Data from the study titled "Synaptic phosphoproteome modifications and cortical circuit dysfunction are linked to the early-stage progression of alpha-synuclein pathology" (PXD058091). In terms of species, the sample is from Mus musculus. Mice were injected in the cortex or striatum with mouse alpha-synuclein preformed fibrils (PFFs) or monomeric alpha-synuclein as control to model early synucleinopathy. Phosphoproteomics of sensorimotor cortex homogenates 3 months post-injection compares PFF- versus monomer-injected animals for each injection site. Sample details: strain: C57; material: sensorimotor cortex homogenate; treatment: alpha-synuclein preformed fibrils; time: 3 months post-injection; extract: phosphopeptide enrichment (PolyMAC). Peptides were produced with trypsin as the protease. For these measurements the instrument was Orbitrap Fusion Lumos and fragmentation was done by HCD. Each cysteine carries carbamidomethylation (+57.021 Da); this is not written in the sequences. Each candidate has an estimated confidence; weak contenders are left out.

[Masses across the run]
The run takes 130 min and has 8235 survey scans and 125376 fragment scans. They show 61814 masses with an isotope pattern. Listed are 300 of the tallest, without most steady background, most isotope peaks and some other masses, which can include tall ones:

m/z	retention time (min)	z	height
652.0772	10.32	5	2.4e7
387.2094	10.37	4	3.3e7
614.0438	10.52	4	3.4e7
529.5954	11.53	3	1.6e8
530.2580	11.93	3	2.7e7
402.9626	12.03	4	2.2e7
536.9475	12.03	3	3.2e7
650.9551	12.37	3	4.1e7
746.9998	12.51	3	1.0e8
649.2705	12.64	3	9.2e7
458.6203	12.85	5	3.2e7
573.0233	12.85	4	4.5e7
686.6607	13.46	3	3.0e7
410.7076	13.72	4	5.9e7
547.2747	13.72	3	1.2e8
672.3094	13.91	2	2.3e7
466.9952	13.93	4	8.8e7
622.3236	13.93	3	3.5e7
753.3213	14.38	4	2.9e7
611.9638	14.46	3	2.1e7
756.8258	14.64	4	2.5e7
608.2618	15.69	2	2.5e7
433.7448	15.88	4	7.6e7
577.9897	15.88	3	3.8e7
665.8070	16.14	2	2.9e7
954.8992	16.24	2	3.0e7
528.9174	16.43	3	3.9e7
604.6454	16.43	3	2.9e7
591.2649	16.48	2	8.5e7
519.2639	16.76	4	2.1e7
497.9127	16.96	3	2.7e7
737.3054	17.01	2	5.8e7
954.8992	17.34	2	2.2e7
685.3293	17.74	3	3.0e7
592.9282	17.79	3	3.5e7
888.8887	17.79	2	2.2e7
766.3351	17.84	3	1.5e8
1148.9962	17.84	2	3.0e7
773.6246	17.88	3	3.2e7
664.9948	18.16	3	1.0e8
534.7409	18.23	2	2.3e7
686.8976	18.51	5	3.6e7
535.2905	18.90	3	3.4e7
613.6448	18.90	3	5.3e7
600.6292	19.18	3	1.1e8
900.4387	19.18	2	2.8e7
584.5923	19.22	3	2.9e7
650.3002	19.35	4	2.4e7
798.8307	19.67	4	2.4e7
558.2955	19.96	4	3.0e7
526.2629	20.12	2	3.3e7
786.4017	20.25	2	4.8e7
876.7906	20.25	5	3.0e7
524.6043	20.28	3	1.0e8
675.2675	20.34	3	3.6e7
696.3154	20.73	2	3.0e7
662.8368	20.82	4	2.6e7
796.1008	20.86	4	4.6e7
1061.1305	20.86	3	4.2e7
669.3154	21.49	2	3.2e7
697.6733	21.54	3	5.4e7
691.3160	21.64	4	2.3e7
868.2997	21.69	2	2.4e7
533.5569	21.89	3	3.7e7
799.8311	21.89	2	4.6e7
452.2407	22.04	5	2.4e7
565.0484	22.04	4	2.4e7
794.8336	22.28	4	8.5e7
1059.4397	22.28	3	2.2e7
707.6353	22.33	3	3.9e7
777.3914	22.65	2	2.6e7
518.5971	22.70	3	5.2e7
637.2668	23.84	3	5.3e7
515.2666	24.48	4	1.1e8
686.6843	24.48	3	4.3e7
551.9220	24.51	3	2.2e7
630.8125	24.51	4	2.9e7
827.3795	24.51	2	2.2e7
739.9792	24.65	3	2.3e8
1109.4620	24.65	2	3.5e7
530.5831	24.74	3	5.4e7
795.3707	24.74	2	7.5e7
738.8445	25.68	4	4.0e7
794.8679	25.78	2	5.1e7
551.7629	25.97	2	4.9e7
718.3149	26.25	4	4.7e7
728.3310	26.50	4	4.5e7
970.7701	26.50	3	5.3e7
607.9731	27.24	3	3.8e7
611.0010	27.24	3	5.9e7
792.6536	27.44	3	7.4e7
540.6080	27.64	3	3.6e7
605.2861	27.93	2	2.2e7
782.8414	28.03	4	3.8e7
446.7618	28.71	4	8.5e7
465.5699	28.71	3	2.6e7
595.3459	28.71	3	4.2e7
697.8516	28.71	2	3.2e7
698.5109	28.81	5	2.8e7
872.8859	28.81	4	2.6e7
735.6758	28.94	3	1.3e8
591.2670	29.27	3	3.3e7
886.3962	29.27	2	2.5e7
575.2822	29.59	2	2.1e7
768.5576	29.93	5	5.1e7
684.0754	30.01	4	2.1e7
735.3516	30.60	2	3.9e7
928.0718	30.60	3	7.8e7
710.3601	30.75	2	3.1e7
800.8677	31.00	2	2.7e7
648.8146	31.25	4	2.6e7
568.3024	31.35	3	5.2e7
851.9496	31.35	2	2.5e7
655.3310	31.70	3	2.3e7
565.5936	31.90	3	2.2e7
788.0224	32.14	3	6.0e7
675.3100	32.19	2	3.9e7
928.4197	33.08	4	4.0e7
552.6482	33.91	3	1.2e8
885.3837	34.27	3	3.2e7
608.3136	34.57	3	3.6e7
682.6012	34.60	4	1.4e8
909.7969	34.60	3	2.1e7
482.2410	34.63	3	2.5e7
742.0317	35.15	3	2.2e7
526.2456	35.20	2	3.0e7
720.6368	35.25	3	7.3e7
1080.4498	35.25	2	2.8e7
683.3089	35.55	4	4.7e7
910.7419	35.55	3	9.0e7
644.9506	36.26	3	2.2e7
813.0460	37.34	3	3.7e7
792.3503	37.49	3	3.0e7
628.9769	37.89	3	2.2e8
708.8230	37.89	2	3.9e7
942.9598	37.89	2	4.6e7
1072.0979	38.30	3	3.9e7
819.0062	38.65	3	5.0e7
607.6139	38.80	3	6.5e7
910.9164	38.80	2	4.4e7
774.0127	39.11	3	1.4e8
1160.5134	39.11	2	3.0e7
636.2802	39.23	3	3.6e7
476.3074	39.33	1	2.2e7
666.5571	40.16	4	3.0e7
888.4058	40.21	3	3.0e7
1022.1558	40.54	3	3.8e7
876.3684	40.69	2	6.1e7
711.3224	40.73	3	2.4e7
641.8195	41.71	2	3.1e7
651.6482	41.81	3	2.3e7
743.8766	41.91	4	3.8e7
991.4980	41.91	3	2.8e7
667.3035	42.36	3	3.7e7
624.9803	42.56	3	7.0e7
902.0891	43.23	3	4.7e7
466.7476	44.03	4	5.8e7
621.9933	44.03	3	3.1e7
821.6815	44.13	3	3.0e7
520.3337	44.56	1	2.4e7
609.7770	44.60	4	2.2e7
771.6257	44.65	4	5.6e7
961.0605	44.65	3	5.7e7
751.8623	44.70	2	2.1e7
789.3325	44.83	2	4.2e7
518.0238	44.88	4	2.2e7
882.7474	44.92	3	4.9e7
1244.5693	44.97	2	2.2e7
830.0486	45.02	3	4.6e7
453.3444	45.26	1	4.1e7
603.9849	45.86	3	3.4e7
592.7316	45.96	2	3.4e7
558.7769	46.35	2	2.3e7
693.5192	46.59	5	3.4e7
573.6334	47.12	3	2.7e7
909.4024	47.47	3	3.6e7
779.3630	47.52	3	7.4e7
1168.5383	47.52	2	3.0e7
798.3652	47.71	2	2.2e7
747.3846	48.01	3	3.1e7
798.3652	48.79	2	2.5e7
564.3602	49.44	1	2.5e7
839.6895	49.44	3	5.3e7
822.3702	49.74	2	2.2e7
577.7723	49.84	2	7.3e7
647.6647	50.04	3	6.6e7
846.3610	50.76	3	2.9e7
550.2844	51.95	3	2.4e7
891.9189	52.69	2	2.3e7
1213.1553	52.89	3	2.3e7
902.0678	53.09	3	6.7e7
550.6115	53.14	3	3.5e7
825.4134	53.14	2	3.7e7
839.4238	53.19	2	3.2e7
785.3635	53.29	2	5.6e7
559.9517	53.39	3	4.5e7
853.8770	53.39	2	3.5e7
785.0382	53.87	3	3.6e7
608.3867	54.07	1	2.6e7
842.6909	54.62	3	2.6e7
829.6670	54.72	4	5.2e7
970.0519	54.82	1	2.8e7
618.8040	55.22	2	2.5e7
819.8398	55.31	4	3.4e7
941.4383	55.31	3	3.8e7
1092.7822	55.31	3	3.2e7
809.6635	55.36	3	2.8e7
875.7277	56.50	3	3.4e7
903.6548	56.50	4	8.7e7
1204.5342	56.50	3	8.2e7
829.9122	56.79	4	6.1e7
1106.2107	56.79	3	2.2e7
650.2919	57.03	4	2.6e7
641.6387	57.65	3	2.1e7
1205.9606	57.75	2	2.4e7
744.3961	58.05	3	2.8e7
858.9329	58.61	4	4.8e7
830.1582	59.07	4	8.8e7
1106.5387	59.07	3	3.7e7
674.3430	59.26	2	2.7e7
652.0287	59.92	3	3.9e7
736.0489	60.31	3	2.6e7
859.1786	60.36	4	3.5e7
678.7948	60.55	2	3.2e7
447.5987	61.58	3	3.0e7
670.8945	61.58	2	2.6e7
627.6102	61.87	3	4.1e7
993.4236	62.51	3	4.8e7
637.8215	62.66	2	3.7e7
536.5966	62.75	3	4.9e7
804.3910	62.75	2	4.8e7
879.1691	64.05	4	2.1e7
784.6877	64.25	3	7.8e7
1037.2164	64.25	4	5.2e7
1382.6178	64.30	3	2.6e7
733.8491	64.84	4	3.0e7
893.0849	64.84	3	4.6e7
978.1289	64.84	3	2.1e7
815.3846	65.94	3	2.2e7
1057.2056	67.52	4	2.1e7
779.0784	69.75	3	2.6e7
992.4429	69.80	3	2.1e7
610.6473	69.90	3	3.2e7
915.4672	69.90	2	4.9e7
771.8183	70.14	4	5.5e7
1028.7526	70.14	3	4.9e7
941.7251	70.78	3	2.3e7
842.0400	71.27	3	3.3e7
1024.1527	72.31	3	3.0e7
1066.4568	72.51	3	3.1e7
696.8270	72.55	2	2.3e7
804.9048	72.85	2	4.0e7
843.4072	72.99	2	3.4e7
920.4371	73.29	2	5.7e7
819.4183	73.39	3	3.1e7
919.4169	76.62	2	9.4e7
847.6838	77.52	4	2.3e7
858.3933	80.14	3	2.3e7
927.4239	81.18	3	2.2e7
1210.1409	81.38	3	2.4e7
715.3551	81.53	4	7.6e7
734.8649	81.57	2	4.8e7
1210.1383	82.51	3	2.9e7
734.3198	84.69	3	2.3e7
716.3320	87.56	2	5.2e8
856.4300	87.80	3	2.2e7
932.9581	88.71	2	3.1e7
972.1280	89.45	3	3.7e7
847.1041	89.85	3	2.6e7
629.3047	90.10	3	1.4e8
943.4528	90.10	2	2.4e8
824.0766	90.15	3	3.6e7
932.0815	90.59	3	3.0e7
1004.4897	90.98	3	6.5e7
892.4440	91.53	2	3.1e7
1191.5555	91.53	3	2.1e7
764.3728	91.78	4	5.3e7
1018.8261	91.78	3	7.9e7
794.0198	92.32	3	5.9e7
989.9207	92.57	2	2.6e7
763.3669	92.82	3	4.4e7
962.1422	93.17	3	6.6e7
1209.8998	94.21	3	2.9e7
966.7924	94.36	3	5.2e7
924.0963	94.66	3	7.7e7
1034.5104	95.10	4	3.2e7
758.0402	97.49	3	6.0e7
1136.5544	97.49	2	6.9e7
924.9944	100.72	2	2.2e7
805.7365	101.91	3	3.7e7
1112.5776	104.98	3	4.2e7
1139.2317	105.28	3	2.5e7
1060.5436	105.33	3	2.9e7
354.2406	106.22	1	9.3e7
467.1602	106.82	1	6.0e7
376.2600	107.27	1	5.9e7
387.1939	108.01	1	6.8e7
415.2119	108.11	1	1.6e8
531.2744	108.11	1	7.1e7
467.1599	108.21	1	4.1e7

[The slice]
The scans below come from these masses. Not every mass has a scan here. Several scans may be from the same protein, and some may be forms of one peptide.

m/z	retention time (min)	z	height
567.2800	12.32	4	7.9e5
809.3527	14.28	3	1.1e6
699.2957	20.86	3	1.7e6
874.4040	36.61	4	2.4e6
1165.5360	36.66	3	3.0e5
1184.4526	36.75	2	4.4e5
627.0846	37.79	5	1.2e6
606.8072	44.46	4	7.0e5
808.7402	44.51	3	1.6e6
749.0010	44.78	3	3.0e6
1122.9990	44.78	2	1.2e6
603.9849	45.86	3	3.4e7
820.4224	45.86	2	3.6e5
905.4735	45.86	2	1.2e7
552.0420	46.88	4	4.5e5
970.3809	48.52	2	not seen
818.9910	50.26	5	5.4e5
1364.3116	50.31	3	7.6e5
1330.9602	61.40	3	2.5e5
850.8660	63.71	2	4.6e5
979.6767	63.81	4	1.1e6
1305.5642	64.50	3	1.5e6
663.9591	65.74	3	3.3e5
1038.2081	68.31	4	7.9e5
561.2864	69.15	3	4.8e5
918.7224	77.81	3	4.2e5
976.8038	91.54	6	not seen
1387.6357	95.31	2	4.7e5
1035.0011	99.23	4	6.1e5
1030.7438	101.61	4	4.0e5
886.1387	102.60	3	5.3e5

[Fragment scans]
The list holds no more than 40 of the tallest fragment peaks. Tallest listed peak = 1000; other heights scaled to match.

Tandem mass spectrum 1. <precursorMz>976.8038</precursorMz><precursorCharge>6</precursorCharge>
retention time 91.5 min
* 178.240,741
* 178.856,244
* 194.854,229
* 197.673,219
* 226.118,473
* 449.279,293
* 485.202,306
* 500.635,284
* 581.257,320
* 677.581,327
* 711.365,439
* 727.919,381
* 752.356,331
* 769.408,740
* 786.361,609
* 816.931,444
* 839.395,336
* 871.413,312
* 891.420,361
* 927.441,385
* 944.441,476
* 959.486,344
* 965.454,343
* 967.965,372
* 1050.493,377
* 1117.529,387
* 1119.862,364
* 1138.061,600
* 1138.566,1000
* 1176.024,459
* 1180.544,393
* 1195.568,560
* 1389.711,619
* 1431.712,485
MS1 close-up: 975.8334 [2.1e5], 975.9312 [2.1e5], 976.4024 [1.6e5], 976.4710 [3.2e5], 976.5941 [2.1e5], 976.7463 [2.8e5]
Candidates, best first: no confident match

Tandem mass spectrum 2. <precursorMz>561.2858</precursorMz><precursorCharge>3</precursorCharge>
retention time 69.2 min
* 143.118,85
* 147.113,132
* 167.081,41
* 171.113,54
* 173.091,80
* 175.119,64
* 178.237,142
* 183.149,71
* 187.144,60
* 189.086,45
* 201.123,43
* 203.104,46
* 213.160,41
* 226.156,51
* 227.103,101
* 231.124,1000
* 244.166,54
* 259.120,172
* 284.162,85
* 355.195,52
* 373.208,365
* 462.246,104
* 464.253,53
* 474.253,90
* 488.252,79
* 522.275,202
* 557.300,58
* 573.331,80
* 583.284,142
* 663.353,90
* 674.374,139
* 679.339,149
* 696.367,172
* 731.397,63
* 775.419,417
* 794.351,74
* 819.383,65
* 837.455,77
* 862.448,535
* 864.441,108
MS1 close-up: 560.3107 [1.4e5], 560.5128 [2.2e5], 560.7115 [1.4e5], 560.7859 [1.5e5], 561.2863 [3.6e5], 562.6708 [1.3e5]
Candidates, best first:
- GIS[Phospho]QTNLITTVTPEK: toss-up, 60%
- GISQT[Phospho]NLITTVTPEK: toss-up, 40%
What each peak is, assuming the first: a2 = 143.118, y1 = 147.113, b2 = 171.113, y3-18 = 355.195, y3 = 373.208, y4 = 474.253, y5 = 573.331, b6-98 = 583.284, y6 = 674.374, b7-98 = 696.367, y7 = 775.419, b7 = 794.351

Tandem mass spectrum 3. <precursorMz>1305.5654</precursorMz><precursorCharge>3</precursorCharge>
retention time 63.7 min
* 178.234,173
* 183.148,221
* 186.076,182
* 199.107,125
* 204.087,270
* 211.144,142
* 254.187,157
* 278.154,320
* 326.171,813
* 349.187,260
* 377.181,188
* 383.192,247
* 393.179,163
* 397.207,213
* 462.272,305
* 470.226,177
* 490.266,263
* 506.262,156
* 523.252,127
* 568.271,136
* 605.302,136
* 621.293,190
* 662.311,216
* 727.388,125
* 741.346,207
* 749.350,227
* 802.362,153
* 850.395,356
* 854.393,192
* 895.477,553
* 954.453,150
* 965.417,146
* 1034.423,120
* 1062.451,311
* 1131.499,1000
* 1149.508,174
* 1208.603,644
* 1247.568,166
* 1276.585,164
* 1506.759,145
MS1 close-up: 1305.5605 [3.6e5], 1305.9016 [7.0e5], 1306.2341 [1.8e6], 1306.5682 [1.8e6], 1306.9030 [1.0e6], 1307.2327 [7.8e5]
Candidates, best first:
- EPAPLNGS[Phospho]AAELPATKEENQTGPTTT[Phospho]PSDTQDLDMK: long shot, 15%
- EPAPLNGSAAELPATKEENQT[Phospho]GPTTT[Phospho]PSDTQDLDMK: long shot, 5%
- EPAPLNGSAAELPATKEENQTGPTT[Phospho]T[Phospho]PSDTQDLDMK: long shot, 5%
What each peak is, assuming the first: a2 = 199.107, y2 = 278.154, b4-18 = 377.181, y3 = 393.179, b5-18 = 490.266, y4 = 506.262, b6-17 = 605.302, y5 = 621.293, b7-17 = 662.311, y6 = 749.350, y7 = 850.395, y8 = 965.417, y10-18 = 1131.499, y10 = 1149.508

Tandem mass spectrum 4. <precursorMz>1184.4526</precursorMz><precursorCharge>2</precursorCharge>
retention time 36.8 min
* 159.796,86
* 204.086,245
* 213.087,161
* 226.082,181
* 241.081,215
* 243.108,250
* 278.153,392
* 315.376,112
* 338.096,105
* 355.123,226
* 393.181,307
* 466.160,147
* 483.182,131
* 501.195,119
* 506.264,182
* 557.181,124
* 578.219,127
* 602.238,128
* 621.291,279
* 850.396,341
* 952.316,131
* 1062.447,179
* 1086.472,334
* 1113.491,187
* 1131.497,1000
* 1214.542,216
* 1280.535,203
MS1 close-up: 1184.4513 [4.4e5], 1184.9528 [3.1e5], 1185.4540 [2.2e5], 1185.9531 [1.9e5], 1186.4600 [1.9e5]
Candidates, best first:
- EENQTGPTTT[Phospho]PS[Phospho]DTQDLDMK: toss-up, 50%
- EENQTGPT[Phospho]TTPS[Phospho]DTQDLDMK: long shot, 20%
- EENQTGPTT[Phospho]TPS[Phospho]DTQDLDMK: long shot, 10%
- EENQT[Phospho]GPTTTPS[Phospho]DTQDLDMK: long shot, 5%
What each peak is, assuming the first: b2-18 = 241.081, int(NQ) = 243.108, y2 = 278.153, b3-18 = 355.123, y3 = 393.181, b4-18 = 483.182, b4 = 501.195, y4 = 506.264, int(PTTT[Phospho]P) = 578.219, b5 = 602.238, y5 = 621.291, y7 = 850.396, y10-98 = 1131.497

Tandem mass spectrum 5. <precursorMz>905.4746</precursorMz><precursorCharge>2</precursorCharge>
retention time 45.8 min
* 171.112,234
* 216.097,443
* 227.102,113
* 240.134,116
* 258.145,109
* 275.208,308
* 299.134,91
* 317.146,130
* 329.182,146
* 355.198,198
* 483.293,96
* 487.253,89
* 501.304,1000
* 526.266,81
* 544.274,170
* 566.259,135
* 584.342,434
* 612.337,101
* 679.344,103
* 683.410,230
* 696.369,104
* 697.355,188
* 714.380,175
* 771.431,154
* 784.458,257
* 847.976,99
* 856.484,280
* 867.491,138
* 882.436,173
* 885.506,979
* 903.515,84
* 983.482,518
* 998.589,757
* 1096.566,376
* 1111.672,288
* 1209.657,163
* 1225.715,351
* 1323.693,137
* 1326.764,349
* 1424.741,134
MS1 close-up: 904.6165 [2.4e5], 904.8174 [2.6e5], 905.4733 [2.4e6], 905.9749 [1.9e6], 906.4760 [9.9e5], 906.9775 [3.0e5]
Candidates, best first:
- GISQTNLITTVT[Phospho]PEKK: near certain, 99%
What each peak is: b2 = 171.112, int(SQ) = 216.097, int(PE) = 227.102, b3-18 = 240.134, b3 = 258.145, y2 = 275.208, int(SQT-18) = 299.134, int(SQT) = 317.146, int(ISQ) = 329.182, int(PEK) = 355.198, y4-18 = 483.293, b5 = 487.253, y4 = 501.304, y5-98 = 584.342, y6-98 = 683.410, b7-18 = 696.369, b7-17 = 697.355, b7 = 714.380, y14-98^2 = 771.431, y7-98 = 784.458, precursor-98^2 = 856.484, y7 = 882.436, y8-98 = 885.506, y8 = 983.482, y9-98 = 998.589, y9 = 1096.566, y10-98 = 1111.672, y10 = 1209.657, y11-98 = 1225.715, y11 = 1323.693, y12-98 = 1326.764, y12 = 1424.741

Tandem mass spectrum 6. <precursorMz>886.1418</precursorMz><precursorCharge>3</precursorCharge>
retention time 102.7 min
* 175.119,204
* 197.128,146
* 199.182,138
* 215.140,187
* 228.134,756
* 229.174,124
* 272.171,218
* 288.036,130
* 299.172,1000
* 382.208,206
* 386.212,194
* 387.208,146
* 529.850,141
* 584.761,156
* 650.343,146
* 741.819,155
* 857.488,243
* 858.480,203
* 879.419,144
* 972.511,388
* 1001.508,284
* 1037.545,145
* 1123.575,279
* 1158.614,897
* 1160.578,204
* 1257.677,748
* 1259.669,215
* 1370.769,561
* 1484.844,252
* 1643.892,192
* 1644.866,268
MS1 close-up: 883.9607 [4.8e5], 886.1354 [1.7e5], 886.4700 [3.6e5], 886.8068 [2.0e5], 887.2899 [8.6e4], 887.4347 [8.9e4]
Candidates, best first:
- INALTAASEAACLIVSVDETIKNPR: near certain, 99%
What each peak is: y1 = 175.119, int(LT-18) = 197.128, int(LT) = 215.140, b2 = 228.134, y2 = 272.171, b3 = 299.172, y3 = 386.212, int(CLI) = 387.208, y7 = 857.488, y8 = 972.511, y18^2 = 1001.508, y10 = 1158.614, y11 = 1257.677, y12 = 1370.769, y14 = 1643.892

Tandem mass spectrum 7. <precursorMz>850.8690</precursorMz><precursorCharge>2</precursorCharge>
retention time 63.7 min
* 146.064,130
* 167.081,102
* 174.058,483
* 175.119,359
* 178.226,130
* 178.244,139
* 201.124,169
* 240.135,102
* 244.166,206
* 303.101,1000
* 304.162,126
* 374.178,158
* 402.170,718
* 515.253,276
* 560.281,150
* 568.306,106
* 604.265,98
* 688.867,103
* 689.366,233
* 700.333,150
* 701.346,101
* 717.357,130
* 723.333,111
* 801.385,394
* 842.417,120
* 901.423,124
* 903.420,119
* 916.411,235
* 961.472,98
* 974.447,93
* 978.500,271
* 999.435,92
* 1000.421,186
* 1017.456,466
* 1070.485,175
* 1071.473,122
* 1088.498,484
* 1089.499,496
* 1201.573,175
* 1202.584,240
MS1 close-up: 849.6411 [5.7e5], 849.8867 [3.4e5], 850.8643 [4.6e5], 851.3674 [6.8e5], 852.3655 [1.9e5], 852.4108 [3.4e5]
Candidates, best first:
- [Acetyl]-MEVLATDTAS[Phospho]QQER: near certain, 98%
What each peak is: a1 = 146.064, b1 = 174.058, y1 = 175.119, b2 = 303.101, y2 = 304.162, a3 = 374.178, b3 = 402.170, b4 = 515.253, y4 = 560.281, y6-98 = 700.333, y7-98 = 801.385, b8 = 903.420, y8-98 = 916.411, b9 = 974.447, y9-98 = 1017.456, y10-98 = 1088.498, y10-98 13C = 1089.499, y11-98 = 1201.573, y11-98 13C = 1202.584

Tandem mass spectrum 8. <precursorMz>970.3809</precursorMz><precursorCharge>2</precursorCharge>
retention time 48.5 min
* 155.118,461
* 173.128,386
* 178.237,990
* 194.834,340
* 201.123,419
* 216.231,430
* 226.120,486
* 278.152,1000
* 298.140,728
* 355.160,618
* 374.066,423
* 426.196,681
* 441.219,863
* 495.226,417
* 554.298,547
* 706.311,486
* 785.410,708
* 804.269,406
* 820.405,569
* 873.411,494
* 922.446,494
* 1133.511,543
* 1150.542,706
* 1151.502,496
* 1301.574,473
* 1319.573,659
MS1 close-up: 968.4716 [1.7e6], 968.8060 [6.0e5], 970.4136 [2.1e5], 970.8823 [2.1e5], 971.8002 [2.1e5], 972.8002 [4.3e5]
Candidates, best first:
- S[Phospho]LDGAS[Phospho]VSENHEIYMK: toss-up, 55%
- S[Phospho]LDGASVS[Phospho]ENHEIYMK: long shot, 30%
- SLDGAS[Phospho]VS[Phospho]ENHEIYMK: long shot, 10%
What each peak is, assuming the first: y2 = 278.152, b3-98 = 298.140, b4-98 = 355.160, b5-98 = 426.196, y3 = 441.219, y4 = 554.298, y6 = 820.405, y9-17 = 1133.511, y9 = 1150.542

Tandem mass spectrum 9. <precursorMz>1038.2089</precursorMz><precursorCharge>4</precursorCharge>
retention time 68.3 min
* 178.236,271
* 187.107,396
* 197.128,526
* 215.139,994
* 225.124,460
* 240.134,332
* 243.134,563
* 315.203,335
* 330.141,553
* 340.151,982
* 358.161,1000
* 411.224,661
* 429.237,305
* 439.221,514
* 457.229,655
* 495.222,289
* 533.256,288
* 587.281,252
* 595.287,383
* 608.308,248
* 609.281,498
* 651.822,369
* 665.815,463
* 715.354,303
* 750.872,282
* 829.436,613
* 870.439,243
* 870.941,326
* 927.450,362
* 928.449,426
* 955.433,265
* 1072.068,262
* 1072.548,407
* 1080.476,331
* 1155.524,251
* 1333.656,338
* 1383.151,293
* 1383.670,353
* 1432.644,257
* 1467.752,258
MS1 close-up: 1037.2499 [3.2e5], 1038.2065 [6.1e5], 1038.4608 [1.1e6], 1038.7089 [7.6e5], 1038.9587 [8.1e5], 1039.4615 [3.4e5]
Candidates, best first:
- EIDVLEFGES[Phospho]APAASKENSAAPS[Phospho]PGRPQSAS[Phospho]PAKEEQK: long shot, 15%
- EIDVLEFGESAPAASKENS[Phospho]AAPS[Phospho]PGRPQSAS[Phospho]PAKEEQK: long shot, 10%
- EIDVLEFGESAPAAS[Phospho]KENSAAPS[Phospho]PGRPQSAS[Phospho]PAKEEQK: long shot, 10%
What each peak is, assuming the first: a2 = 215.139, b2-18 = 225.124, int(APA) = 240.134, b2 = 243.134, b3-18 = 340.151, b3 = 358.161, a4 = 429.237, b4-18 = 439.221, b4 = 457.229, y4 = 533.256, y7 = 829.436

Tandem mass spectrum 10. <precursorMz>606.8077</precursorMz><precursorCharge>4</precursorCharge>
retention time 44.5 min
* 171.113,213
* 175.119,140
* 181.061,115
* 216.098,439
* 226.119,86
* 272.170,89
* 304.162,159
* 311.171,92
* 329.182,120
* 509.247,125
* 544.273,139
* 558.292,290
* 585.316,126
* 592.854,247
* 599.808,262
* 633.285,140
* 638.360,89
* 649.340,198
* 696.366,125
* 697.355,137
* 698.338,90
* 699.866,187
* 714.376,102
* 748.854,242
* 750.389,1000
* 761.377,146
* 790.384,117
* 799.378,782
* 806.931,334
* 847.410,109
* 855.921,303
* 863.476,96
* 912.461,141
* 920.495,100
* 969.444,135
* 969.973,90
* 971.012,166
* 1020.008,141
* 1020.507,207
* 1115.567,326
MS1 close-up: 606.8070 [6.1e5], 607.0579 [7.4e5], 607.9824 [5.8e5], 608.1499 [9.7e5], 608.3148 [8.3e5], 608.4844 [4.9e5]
Compared with scan 5, this peptide measures about 614.27 Da heavier. Shared peaks include scan 5's b2 and b7. Shifted by that mass: scan 5's y4 to 1115.567 (y9 here).
Candidates, best first:
- GISQTNLITTVT[Phospho]PEKKAEEER: near certain, 99%
What each peak is: b2 = 171.113, y1 = 175.119, int(SQ) = 216.098, y2 = 304.162, int(ISQ-18) = 311.171, int(ISQ) = 329.182, y9^2 = 558.292, y10-98^2 = 599.808, y5 = 633.285, y11-98^2 = 649.340, b7-18 = 696.366, b7-17 = 697.355, y12-98^2 = 699.866, b7 = 714.376, y12^2 = 748.854, y13-98^2 = 750.389, y6 = 761.377, y13^2 = 799.378, y14-98^2 = 806.931, y14-17^2 = 847.410, y14^2 = 855.921, y15-98^2 = 863.476, y15^2 = 912.461, y16-98^2 = 920.495, y17-98^2 = 971.012, y17^2 = 1020.008, y17^2 13C = 1020.507, y9 = 1115.567

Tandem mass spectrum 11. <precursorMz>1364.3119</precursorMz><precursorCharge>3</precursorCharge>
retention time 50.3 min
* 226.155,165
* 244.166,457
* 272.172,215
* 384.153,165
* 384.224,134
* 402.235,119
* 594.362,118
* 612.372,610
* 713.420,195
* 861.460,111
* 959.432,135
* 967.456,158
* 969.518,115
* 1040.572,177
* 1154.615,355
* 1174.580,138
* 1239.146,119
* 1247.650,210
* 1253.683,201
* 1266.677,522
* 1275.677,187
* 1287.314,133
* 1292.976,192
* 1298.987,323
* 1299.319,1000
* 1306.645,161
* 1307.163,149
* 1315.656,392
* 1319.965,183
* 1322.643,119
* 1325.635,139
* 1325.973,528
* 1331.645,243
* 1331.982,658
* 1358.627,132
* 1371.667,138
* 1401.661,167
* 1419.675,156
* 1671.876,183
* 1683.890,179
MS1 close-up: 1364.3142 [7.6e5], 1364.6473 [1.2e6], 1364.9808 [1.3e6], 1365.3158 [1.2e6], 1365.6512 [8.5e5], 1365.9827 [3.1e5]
Candidates, best first:
- ENSAAPSPGRPQS[Phospho]AS[Phospho]PAKEEQKSETLVNAQQTPLGTPK: long shot, 35%
- ENSAAPS[Phospho]PGRPQSAS[Phospho]PAKEEQKSETLVNAQQTPLGTPK: long shot, 25%
- ENS[Phospho]AAPS[Phospho]PGRPQSASPAKEEQKSETLVNAQQTPLGTPK: long shot, 10%
- ENS[Phospho]AAPSPGRPQSAS[Phospho]PAKEEQKSETLVNAQQTPLGTPK: long shot, 5%
What each peak is, assuming the first: y2-18 = 226.155, y2 = 244.166, b4-18 = 384.153, y4-18 = 384.224, y4 = 402.235, y6-18 = 594.362, y6 = 612.372, y7 = 713.420, b10 = 967.456, y10 = 1040.572, y11 = 1154.615, y23-17^2 = 1239.146, y23^2 = 1247.650, y12 = 1253.683, y24-17^2 = 1322.643, precursor-98^3 = 1331.645, precursor-98^3 13C = 1331.982, precursor-17^3 = 1358.627, y16 = 1683.890

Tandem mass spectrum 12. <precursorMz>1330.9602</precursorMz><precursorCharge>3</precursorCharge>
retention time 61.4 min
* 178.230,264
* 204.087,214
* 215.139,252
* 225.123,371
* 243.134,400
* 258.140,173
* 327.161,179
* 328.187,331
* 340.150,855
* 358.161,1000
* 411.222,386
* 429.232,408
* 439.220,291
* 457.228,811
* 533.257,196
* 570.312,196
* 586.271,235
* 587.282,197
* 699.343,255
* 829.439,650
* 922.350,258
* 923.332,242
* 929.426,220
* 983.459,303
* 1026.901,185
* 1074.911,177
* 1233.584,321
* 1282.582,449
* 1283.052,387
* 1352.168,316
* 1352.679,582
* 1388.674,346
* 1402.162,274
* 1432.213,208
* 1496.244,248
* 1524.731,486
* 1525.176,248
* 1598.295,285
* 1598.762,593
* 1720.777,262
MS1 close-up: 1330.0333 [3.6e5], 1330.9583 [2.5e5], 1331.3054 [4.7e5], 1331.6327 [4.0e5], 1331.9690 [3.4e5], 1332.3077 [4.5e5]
Candidates, best first:
- EIDVLEFGESAPAASKEN[Deamidated]SAAPSPGRPQS[Phospho]ASPAKEEQK: long shot, 20%
- EIDVLEFGESAPAASKENSAAPSPGRPQSAS[Phospho]PAKEEQK picked at isotope +1: long shot, 15%
- EIDVLEFGESAPAASKENSAAPSPGRPQ[Deamidated]S[Phospho]ASPAKEEQK: long shot, 10%
- EIDVLEFGESAPAASKENSAAPS[Phospho]PGRPQSASPAKEEQK picked at isotope +1: long shot, 5%
What each peak is, assuming the first: a2 = 215.139, b2-18 = 225.123, b2 = 243.134, int(IDV) = 328.187, b3-18 = 340.150, b3 = 358.161, a4 = 429.232, b4-18 = 439.220, b4 = 457.228, y4 = 533.257, b5 = 570.312, y7 = 829.439, y27-98^2 = 1352.168, y27-98^2 13C = 1352.679

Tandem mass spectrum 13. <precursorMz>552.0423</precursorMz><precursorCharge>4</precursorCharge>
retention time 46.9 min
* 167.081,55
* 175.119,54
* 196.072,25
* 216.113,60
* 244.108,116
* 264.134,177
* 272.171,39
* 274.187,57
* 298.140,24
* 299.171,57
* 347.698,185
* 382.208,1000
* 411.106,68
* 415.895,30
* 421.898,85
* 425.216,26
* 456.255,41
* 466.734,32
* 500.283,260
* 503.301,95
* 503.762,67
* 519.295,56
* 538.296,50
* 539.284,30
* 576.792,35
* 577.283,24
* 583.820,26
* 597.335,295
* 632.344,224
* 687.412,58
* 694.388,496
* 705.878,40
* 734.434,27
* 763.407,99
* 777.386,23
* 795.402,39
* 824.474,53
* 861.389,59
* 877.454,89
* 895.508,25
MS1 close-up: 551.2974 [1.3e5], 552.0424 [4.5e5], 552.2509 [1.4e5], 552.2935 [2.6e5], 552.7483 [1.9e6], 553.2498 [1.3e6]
Candidates, best first:
- QQPALEQFPEAAAHSTPVKR: near certain, 99%
What each peak is: y1 = 175.119, y8^3 = 299.171, y12^3 = 421.898, b4 = 425.216, y10^2 = 519.295, b5 = 538.296, y11^2 = 583.820, y12^2 = 632.344, y6 = 687.412, y13^2 = 705.878, b7-18 = 777.386, b7 = 795.402, y7 = 824.474, y8 = 895.508

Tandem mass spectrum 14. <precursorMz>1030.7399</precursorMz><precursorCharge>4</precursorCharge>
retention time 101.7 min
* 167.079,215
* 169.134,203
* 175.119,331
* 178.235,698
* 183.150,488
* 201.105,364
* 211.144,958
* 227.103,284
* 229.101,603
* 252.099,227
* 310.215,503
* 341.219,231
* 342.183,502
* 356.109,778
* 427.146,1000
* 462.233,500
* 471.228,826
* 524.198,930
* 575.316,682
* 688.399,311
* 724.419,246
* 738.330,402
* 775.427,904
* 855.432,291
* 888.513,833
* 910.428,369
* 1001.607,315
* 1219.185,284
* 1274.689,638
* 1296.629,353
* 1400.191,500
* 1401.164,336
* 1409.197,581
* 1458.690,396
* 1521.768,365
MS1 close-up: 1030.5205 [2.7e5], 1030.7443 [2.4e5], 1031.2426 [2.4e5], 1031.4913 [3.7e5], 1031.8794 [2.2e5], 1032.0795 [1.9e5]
Candidates, best first:
- [Gln->pyro-Glu]-QEDAPMIEPLVPEETKQS[Phospho]SGEKLMDGSEILSLLESAR: long shot, 35%
- [Gln->pyro-Glu]-QEDAPMIEPLVPEETKQSS[Phospho]GEKLMDGSEILSLLESAR: long shot, 35%
- [Gln->pyro-Glu]-QEDAPMIEPLVPEET[Phospho]KQSSGEKLMDGSEILSLLESAR: long shot, 15%
What each peak is, assuming the first: y1 = 175.119, int(PL-28) = 183.150, int(PM-28) = 201.105, int(PL) = 211.144, int(EP) = 227.103, int(PM) = 229.101, int(PLV) = 310.215, int(PMI) = 342.183, b3 = 356.109, b4 = 427.146, y4 = 462.233, int(PMIE) = 471.228, b5 = 524.198, y5 = 575.316, y6 = 688.399, y7 = 775.427, y8 = 888.513, y9 = 1001.607, y12 = 1274.689

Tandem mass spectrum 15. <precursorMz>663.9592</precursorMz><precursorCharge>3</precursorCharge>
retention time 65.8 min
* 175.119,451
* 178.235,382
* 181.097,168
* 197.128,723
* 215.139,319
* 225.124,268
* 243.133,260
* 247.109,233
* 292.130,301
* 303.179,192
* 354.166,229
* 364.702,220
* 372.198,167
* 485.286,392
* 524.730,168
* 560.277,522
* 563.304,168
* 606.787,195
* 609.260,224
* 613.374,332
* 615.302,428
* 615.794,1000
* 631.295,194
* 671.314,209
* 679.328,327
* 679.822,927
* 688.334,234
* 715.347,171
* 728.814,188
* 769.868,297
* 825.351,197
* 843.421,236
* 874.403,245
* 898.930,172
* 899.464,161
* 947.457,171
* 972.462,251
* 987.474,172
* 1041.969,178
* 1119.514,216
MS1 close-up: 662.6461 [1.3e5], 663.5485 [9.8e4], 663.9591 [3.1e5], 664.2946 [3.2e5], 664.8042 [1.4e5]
Candidates, best first:
- [Gln->pyro-Glu]-QLEYQQFEDDKLS[Phospho]QR: near certain, 99%
What each peak is: y1 = 175.119, a2 = 197.128, int(LE-28) = 215.139, b2 = 225.124, int(LE) = 243.133, y4^2 = 292.130, y2 = 303.179, b3 = 354.166, y6-98^2 = 364.702, y3-98 = 372.198, y4-98 = 485.286, y9-98^2 = 560.277, y9^2 = 609.260, y5-98 = 613.374, precursor-98^3 = 631.295, y11-98^2 = 688.334, y11-17^2 = 728.814, y12-98^2 = 769.868, y7-98 = 843.421, y8-98 = 972.462

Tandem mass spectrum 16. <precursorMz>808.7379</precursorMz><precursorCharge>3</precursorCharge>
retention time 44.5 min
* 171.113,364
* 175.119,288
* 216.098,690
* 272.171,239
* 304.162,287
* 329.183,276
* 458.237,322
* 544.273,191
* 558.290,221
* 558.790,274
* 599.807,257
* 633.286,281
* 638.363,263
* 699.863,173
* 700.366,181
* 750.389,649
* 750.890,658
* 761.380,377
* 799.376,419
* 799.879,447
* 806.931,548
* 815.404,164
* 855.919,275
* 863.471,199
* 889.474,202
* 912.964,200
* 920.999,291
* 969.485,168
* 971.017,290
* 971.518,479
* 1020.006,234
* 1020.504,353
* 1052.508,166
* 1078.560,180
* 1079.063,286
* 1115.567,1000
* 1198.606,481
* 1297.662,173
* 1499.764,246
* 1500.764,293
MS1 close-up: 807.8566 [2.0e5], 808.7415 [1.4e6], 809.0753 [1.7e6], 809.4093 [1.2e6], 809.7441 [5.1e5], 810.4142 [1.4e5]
The same neutral mass as scan 10, at another charge and at about the same time. Recurring here: that scan's y2, y5, y6, y9, y9^2, y13^2, y14^2 and y17^2.
Candidates, best first:
- GISQTNLITTVT[Phospho]PEKKAEEER: near certain, 99%
What each peak is: b2 = 171.113, y1 = 175.119, int(SQ) = 216.098, y2 = 304.162, int(ISQ) = 329.183, y9^2 = 558.290, y9^2 13C = 558.790, y10-98^2 = 599.807, y5 = 633.286, y12-98^2 = 699.863, y12-98^2 13C = 700.366, y13-98^2 = 750.389, y13-98^2 13C = 750.890, y6 = 761.380, y13^2 = 799.376, y13^2 13C = 799.879, y14-98^2 = 806.931, y14^2 = 855.919, y15-98^2 = 863.471, y7 = 889.474, y16^2 = 969.485, y17-98^2 = 971.017, y17-98^2 13C = 971.518, y17^2 = 1020.006, y17^2 13C = 1020.504, b19-17^2 = 1052.508, y19-98^2 = 1078.560, y19-98^2 13C = 1079.063, y9 = 1115.567, y10-98 = 1198.606, y13-98 = 1499.764, y13-98 13C = 1500.764

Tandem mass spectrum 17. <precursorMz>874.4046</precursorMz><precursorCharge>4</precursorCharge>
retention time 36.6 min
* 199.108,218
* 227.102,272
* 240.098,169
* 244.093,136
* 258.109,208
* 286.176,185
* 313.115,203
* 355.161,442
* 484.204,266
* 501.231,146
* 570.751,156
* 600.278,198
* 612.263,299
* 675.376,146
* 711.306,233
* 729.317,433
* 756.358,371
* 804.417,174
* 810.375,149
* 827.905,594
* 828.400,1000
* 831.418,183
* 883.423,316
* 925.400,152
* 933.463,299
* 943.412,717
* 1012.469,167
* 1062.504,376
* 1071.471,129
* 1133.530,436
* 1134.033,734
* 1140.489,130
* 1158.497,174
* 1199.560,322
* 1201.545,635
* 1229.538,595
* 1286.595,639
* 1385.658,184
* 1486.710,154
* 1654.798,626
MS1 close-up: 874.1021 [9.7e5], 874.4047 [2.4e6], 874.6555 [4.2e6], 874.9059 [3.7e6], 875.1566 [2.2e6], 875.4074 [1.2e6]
Candidates, best first:
- EQRGEEVDQSAPEQEQPATVSHEEEQASTIR: near certain, 99%
What each peak is: int(PE-28) = 199.108, int(PE) = 227.102, b2-18 = 240.098, int(DQ) = 244.093, b2 = 258.109, int(PEQ) = 355.161, int(PEQE) = 484.204, b10-18^2 = 570.751, b5 = 600.278, int(PEQEQ) = 612.263, y6 = 675.376, b6-18 = 711.306, b6 = 729.317, y7 = 804.417, b7-18 = 810.375, y15^2 = 827.905, y15^2 13C = 828.400, y16-17^2 = 883.423, b8-18 = 925.400, y8 = 933.463, b8 = 943.412, y9 = 1062.504, b9 = 1071.471, y20^2 = 1133.530, y20^2 13C = 1134.033, b10-18 = 1140.489, b10 = 1158.497, y10 = 1199.560, a11 = 1201.545, b11 = 1229.538, y11 = 1286.595, y12 = 1385.658, y13 = 1486.710, y15 = 1654.798

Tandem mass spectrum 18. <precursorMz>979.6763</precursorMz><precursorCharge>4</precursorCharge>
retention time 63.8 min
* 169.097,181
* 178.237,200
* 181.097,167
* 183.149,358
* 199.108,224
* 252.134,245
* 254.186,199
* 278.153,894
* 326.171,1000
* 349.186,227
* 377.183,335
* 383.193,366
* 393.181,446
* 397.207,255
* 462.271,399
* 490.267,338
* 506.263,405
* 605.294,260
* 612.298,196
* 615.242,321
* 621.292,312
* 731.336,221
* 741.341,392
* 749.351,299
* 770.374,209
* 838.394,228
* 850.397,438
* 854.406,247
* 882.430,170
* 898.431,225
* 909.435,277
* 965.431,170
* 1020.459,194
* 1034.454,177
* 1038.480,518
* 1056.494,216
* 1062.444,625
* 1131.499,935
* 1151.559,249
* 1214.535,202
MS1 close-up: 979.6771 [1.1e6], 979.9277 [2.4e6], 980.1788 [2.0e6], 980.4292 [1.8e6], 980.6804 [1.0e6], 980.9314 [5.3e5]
Candidates, best first:
- EPAPLNGSAAELPATKEENQTGPTTT[Phospho]PS[Phospho]DTQDLDMK picked at isotope +1: long shot, 20%
- EPAPLNGS[Phospho]AAELPATKEENQTGPTTTPS[Phospho]DTQDLDMK picked at isotope +1: long shot, 20%
- EPAPLNGSAAELPATKEENQTGPT[Phospho]TTPS[Phospho]DTQDLDMK picked at isotope +1: long shot, 15%
- EPAPLNGSAAELPATKEENQT[Phospho]GPTTTPS[Phospho]DTQDLDMK picked at isotope +1: long shot, 10%
What each peak is, assuming the first: int(PA) = 169.097, a2 = 199.108, y2 = 278.153, b4-18 = 377.183, y3 = 393.181, b5-18 = 490.267, y4 = 506.263, b6-17 = 605.294, y10^2 = 615.242, y5 = 621.292, y6-18 = 731.336, y6 = 749.351, y7 = 850.397, y8 = 965.431, b11-17 = 1020.459, y9-98 = 1034.454, y10-98 = 1131.499

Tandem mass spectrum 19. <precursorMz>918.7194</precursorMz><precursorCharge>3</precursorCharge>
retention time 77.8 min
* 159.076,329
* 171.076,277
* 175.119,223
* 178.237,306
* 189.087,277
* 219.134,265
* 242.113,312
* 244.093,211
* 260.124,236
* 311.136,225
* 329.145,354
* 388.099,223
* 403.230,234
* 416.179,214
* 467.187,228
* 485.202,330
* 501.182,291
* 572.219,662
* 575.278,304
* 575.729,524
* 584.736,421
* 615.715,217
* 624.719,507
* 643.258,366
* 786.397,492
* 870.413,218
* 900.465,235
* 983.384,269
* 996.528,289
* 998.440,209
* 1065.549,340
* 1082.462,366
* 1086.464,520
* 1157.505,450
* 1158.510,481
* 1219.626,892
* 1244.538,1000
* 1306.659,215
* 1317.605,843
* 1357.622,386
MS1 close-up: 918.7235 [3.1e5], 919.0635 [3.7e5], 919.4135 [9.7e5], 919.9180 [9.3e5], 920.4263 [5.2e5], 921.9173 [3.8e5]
Candidates, best first:
- ESDRS[Phospho]HSGSSSSLLSAGCFFGDEVR: long shot, 20%
- ES[Phospho]DRSHSGSSSSLLSAGCFFGDEVR: long shot, 20%
- ESDRSHS[Phospho]GSSSSLLSAGCFFGDEVR: long shot, 15%
- ESDRSHSGS[Phospho]SSSLLSAGCFFGDEVR: long shot, 10%
What each peak is, assuming the first: y1 = 175.119, a2 = 189.087, y3 = 403.230, y5 = 575.278, y9 = 1086.464, y10 = 1157.505, y10 13C = 1158.510, y11 = 1244.538, y12 = 1357.622

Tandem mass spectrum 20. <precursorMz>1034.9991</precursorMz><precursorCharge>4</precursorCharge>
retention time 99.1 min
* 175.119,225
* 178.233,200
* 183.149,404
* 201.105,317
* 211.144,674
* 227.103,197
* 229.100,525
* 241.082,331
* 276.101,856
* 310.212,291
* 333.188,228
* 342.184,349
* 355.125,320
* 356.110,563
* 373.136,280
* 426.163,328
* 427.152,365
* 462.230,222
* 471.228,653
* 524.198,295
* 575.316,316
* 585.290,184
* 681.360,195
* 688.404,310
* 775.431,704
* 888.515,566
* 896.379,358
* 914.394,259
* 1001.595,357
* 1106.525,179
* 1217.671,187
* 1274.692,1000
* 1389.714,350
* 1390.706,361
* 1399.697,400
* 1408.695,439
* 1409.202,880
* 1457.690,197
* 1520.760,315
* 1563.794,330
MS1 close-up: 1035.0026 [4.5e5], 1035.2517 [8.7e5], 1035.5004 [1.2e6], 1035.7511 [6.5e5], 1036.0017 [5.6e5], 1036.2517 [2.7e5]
Candidates, best first:
- QEDAPMIEPLVPEETKQS[Phospho]SGEKLMDGSEILSLLESAR: toss-up, 40%
- QEDAPMIEPLVPEETKQSS[Phospho]GEKLMDGSEILSLLESAR: long shot, 30%
- QEDAPMIEPLVPEET[Phospho]KQSSGEKLMDGSEILSLLESAR: long shot, 15%
What each peak is, assuming the first: y1 = 175.119, int(PL-28) = 183.149, int(PM-28) = 201.105, int(PL) = 211.144, int(EP) = 227.103, int(PM) = 229.100, b2-17 = 241.082, int(PLV) = 310.212, y3 = 333.188, int(PMI) = 342.184, b3-18 = 355.125, b3-17 = 356.110, b3 = 373.136, b4-18 = 426.163, b4-17 = 427.152, y4 = 462.230, int(PMIE) = 471.228, b5-17 = 524.198, y5 = 575.316, int(PEETK) = 585.290, int(PMIEPL) = 681.360, y6 = 688.404, y7 = 775.431, y8 = 888.515, b8-18 = 896.379, b8 = 914.394, y9 = 1001.595, b10-18 = 1106.525, y11 = 1217.671, y12 = 1274.692, y13 = 1389.714, y13 13C = 1390.706, y26-98^2 = 1408.695, y26-98^2 13C = 1409.202, y26^2 = 1457.690, y14 = 1520.760

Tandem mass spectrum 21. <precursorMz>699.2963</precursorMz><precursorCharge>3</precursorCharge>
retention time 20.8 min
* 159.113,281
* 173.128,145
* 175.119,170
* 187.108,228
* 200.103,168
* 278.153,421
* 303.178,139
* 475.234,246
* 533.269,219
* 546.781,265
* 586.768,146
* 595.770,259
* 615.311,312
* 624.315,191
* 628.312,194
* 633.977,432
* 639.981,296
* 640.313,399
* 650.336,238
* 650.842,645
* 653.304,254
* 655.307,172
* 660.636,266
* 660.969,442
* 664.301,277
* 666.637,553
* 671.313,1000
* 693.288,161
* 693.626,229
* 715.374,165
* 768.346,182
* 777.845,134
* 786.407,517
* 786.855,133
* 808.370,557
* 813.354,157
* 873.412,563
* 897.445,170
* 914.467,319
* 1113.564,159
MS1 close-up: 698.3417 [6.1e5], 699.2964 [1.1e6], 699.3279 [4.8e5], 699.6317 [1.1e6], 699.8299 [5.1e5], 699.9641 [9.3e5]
Candidates, best first:
- ENRTST[Phospho]PVRS[Phospho]PGGSTMMK: long shot, 35%
- ENRTS[Phospho]TPVRS[Phospho]PGGSTMMK: long shot, 15%
- ENRT[Phospho]STPVRS[Phospho]PGGSTMMK: long shot, 10%
What each peak is, assuming the first: y2 = 278.153, b10-98^2 = 595.770, y12-98^2 = 615.311, y12^2 = 664.301, precursor-98^3 = 666.637, b6-98 = 671.313, b11^2 = 693.288, precursor-17^3 = 693.626, y8 = 808.370

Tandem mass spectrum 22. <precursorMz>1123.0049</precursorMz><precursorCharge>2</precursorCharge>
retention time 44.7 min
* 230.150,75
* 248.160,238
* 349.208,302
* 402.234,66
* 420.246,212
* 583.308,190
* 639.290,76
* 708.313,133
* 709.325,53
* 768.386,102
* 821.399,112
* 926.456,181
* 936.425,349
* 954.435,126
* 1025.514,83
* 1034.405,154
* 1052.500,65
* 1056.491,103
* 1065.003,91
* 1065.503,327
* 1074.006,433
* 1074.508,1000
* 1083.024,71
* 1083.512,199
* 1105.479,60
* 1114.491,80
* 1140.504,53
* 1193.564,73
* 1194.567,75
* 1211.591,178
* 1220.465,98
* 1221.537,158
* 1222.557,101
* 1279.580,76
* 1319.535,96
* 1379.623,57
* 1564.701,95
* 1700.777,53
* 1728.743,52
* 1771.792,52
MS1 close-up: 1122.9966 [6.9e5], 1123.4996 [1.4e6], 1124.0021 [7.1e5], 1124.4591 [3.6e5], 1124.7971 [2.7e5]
Candidates, best first:
- YTMSRS[Phospho]LDGEVGTGQYATTK: very likely, 85%
What each peak is: y2-18 = 230.150, y2 = 248.160, y3 = 349.208, y4-18 = 402.234, y4 = 420.246, y5 = 583.308, b5 = 639.290, b6-98 = 708.313, y7 = 768.386, b7-98 = 821.399, y9 = 926.456, b8-98 = 936.425, b8 = 1034.405, precursor-98^2 = 1074.006, precursor-98^2 13C = 1074.508, precursor-17^2 = 1114.491, y12-17 = 1194.567, y12 = 1211.591, b10 = 1220.465, b11 = 1319.535, b13-98 = 1379.623, b15-98 = 1564.701

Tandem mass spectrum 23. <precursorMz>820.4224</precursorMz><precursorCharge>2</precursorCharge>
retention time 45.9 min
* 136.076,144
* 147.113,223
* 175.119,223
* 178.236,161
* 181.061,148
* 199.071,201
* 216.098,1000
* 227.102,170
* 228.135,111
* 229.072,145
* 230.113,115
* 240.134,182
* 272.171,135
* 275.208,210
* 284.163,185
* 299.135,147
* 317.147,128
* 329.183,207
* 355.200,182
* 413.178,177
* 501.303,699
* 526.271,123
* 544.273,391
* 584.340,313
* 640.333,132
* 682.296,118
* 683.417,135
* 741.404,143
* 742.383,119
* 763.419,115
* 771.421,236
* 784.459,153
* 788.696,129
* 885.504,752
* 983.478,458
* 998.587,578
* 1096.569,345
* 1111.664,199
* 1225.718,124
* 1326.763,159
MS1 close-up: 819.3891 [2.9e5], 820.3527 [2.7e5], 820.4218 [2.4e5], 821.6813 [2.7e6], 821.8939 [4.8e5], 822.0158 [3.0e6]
Against scan 5, this peptide measures about 170.10 Da lighter. The two peak together, so the shorter may have broken off the longer in the ion source. Recurring here: scan 5's y2, y4, y8 and y9. Shifted by that mass: scan 5's b5 to 317.147 (b3 here), b7 to 544.273 (b5 here).
Candidates, best first:
- SQTNLITTVT[Phospho]PEKK: near certain, 99%
What each peak is: y1 = 147.113, b2-17 = 199.071, b2 = 216.098, int(PE) = 227.102, int(NL) = 228.135, int(QT) = 230.113, y2 = 275.208, b3-18 = 299.135, b3 = 317.147, int(TNL) = 329.183, int(PEK) = 355.200, b4-18 = 413.178, y4 = 501.303, b5 = 544.273, y5-98 = 584.340, b6-17 = 640.333, y7-98 = 784.459, y8-98 = 885.504, y8 = 983.478, y9-98 = 998.587, y9 = 1096.569, y10-98 = 1111.664, y11-98 = 1225.718, y12-98 = 1326.763

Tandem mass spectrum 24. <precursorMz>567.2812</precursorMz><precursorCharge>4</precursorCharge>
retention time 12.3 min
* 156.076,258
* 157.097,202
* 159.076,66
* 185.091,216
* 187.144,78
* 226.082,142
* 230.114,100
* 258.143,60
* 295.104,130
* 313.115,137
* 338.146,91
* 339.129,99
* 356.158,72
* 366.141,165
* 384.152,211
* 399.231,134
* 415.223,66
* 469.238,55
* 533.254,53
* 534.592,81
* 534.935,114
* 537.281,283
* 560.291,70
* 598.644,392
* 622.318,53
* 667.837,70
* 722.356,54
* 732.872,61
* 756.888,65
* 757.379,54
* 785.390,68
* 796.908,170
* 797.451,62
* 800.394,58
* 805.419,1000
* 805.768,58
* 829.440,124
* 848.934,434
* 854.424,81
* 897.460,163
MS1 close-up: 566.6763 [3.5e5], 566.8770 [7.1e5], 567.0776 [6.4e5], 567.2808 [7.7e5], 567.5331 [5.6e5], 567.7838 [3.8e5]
Candidates, best first:
- ENSAAPSPGRPQSASPAKEEQK: very likely, 90%
What each peak is: int(PS-28) = 157.097, int(SA) = 159.076, int(PS) = 185.091, b2-18 = 226.082, int(SAA) = 230.114, y2-17 = 258.143, b3-18 = 313.115, b4-18 = 384.152, y7^2 = 415.223, y4 = 533.254, y15^3 = 537.281, y17^3 = 598.644, y18^3 = 622.318, y14^2 = 756.888, y15-17^2 = 796.908, y15^2 = 805.419, y7 = 829.440, y16^2 = 848.934, y17^2 = 897.460

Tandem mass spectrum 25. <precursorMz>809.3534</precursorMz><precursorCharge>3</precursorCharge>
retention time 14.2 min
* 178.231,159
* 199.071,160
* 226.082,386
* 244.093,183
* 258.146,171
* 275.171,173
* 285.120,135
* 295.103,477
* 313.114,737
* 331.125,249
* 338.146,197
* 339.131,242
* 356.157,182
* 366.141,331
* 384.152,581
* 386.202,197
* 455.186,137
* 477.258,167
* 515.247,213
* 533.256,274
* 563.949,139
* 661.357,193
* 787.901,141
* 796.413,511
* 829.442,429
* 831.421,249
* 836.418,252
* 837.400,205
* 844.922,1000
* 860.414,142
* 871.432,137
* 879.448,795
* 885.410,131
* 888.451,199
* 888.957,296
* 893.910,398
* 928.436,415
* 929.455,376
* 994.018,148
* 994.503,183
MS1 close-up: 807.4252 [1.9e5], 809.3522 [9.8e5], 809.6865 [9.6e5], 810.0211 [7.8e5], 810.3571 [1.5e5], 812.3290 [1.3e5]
Candidates, best first:
- ENSAAPS[Phospho]PGRPQSAS[Phospho]PAKEEQK: likely, 75%
- ENSAAPS[Phospho]PGRPQS[Phospho]ASPAKEEQK: long shot, 10%
What each peak is, assuming the first: b2-18 = 226.082, b2 = 244.093, y2-17 = 258.146, y2 = 275.171, b3-18 = 313.114, b3 = 331.125, b4-18 = 384.152, y3-18 = 386.202, b5-18 = 455.186, y4-18 = 515.247, y4 = 533.256, y5 = 661.357, y15-98^2 = 796.413, y7 = 829.442, y17-98^2 = 928.436

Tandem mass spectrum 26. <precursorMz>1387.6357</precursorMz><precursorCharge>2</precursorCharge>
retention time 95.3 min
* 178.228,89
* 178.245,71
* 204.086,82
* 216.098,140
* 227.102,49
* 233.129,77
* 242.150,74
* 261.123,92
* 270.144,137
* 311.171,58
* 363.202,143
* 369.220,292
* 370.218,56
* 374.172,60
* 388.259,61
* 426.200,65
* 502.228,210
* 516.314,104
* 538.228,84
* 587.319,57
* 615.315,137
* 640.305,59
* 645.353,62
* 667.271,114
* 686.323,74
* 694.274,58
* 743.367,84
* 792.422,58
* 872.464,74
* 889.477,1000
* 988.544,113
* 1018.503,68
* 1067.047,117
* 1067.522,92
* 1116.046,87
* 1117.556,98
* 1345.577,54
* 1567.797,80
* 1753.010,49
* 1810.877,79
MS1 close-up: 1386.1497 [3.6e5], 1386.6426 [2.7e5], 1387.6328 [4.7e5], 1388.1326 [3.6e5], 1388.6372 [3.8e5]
Candidates, best first:
- NTLNPYYNESFS[Phospho]FEVPFEQIQK: toss-up, 55%
- NTLNPYYNES[Phospho]FSFEVPFEQIQK: long shot, 35%
What each peak is, assuming the first: b2 = 216.098, int(PY-28) = 233.129, int(QI) = 242.150, int(PY) = 261.123, b3-18 = 311.171, int(PFE) = 374.172, y3 = 388.259, b4-17 = 426.200, int(PFEQ) = 502.228, y4 = 516.314, int(NPYY) = 538.228, int(PFEQI) = 615.315, y5 = 645.353, int(PYYNE) = 667.271, int(PFEQIQ) = 743.367, y6 = 792.422, y7 = 889.477, y8 = 988.544, y15-98 = 1810.877

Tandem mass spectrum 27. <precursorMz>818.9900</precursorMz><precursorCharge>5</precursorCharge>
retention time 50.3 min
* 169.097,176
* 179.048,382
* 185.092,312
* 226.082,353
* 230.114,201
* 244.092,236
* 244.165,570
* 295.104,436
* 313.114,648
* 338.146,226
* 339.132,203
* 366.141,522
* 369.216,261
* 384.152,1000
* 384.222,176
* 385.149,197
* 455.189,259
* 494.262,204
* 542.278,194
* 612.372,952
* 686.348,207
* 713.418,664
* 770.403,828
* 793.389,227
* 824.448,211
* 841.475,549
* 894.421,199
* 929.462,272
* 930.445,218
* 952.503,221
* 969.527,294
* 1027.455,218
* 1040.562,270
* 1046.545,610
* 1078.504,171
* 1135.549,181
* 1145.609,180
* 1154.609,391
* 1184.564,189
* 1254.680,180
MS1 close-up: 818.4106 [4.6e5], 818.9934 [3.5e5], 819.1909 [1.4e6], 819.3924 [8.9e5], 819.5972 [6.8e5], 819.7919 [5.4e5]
Candidates, best first:
- ENSAAPS[Phospho]PGRPQSAS[Phospho]PAKEEQKSETLVNAQQTPLGTPK: long shot, 25%
- ENSAAPSPGRPQS[Phospho]AS[Phospho]PAKEEQKSETLVNAQQTPLGTPK: long shot, 5%
- ENSAAPS[Phospho]PGRPQS[Phospho]ASPAKEEQKSETLVNAQQTPLGTPK: long shot, 5%
What each peak is, assuming the first: int(AP) = 169.097, b2-18 = 226.082, int(QT) = 230.114, b2 = 244.092, y2 = 244.165, b3-18 = 313.114, b4-18 = 384.152, y4-18 = 384.222, b5-18 = 455.189, y6 = 612.372, y7 = 713.418, y8-17 = 824.448, y8 = 841.475, y9-17 = 952.503, y9 = 969.527, b20-98^2 = 1027.455, y10 = 1040.562, y11 = 1154.609

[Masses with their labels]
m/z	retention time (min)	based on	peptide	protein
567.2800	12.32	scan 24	ENSAAPSPGRPQSASPAKEEQK	Palm
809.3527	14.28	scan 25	ENSAAPS[Phospho]PGRPQSAS[Phospho]PAKEEQK (site uncertain)	Palm
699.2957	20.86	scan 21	ENRTST[Phospho]PVRS[Phospho]PGGSTMMK (only a guess)	Palm, if the peptide is right
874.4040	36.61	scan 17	EQRGEEVDQSAPEQEQPATVSHEEEQASTIR	Epb41l3
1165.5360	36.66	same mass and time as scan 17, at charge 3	EQRGEEVDQSAPEQEQPATVSHEEEQASTIR	Epb41l3
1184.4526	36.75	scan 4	EENQTGPTTT[Phospho]PS[Phospho]DTQDLDMK (site uncertain)	Palm
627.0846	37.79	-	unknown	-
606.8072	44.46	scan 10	GISQTNLITTVT[Phospho]PEKKAEEER	Epb41l3
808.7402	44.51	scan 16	GISQTNLITTVT[Phospho]PEKKAEEER	Epb41l3
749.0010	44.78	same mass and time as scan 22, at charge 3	YTMSRS[Phospho]LDGEVGTGQYATTK	a variant or close relative of Epb41l3
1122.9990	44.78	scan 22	YTMSRS[Phospho]LDGEVGTGQYATTK	a variant or close relative of Epb41l3
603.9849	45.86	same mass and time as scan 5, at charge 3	GISQTNLITTVT[Phospho]PEKK	Epb41l3
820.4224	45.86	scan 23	SQTNLITTVT[Phospho]PEKK	Epb41l3
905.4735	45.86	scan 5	GISQTNLITTVT[Phospho]PEKK	Epb41l3
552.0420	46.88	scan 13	QQPALEQFPEAAAHSTPVKR	Epb41l3
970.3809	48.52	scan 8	S[Phospho]LDGAS[Phospho]VSENHEIYMK (site uncertain)	Epb41l3
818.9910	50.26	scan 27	ENSAAPS[Phospho]PGRPQSAS[Phospho]PAKEEQKSETLVNAQQTPLGTPK (only a guess)	Palm, if the peptide is right
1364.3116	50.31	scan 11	ENSAAPSPGRPQS[Phospho]AS[Phospho]PAKEEQKSETLVNAQQTPLGTPK (only a guess)	Palm, if the peptide is right
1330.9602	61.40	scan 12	EIDVLEFGESAPAASKEN[Deamidated]SAAPSPGRPQS[Phospho]ASPAKEEQK (only a guess)	Palm, if the peptide is right
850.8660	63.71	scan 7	[Acetyl]-MEVLATDTAS[Phospho]QQER	Palm
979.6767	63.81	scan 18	EPAPLNGSAAELPATKEENQTGPTTT[Phospho]PS[Phospho]DTQDLDMK picked at isotope +1 (only a guess)	Palm, if the peptide is right
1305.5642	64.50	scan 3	EPAPLNGS[Phospho]AAELPATKEENQTGPTTT[Phospho]PSDTQDLDMK (only a guess)	Palm, if the peptide is right
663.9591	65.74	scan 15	[Gln->pyro-Glu]-QLEYQQFEDDKLS[Phospho]QR	Epb41l3
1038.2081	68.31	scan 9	EIDVLEFGES[Phospho]APAASKENSAAPS[Phospho]PGRPQSAS[Phospho]PAKEEQK (only a guess)	Palm, if the peptide is right
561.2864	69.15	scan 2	GIS[Phospho]QTNLITTVTPEK (site uncertain)	Epb41l3
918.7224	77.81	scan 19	ESDRS[Phospho]HSGSSSSLLSAGCFFGDEVR (only a guess)	Tecpr1, if the peptide is right
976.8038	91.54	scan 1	unknown	-
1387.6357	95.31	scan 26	NTLNPYYNESFS[Phospho]FEVPFEQIQK (site uncertain)	Syt1
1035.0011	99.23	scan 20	QEDAPMIEPLVPEETKQS[Phospho]SGEKLMDGSEILSLLESAR (site uncertain)	Epb41l3
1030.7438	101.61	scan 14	[Gln->pyro-Glu]-QEDAPMIEPLVPEETKQS[Phospho]SGEKLMDGSEILSLLESAR (site uncertain)	Epb41l3
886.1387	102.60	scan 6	INALTAASEAACLIVSVDETIKNPR	Cct7

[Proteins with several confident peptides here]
- Scans 2, 5, 8, 10, 13, 14, 15, 16, 17, 20, 22 and 23: 10 peptides of Band 4.1-like protein 3 (Epb41l3, Q9WV92) or of its close relatives.
- Scans 4, 7, 24 and 25: 3 peptides of Paralemmin-1 (Palm, Q9Z0P4). These scans cover residues 1-14, 110-131 and 354-373 of its 383 residues. Scans 3, 9, 11, 12, 18, 21 and 27 may belong here too.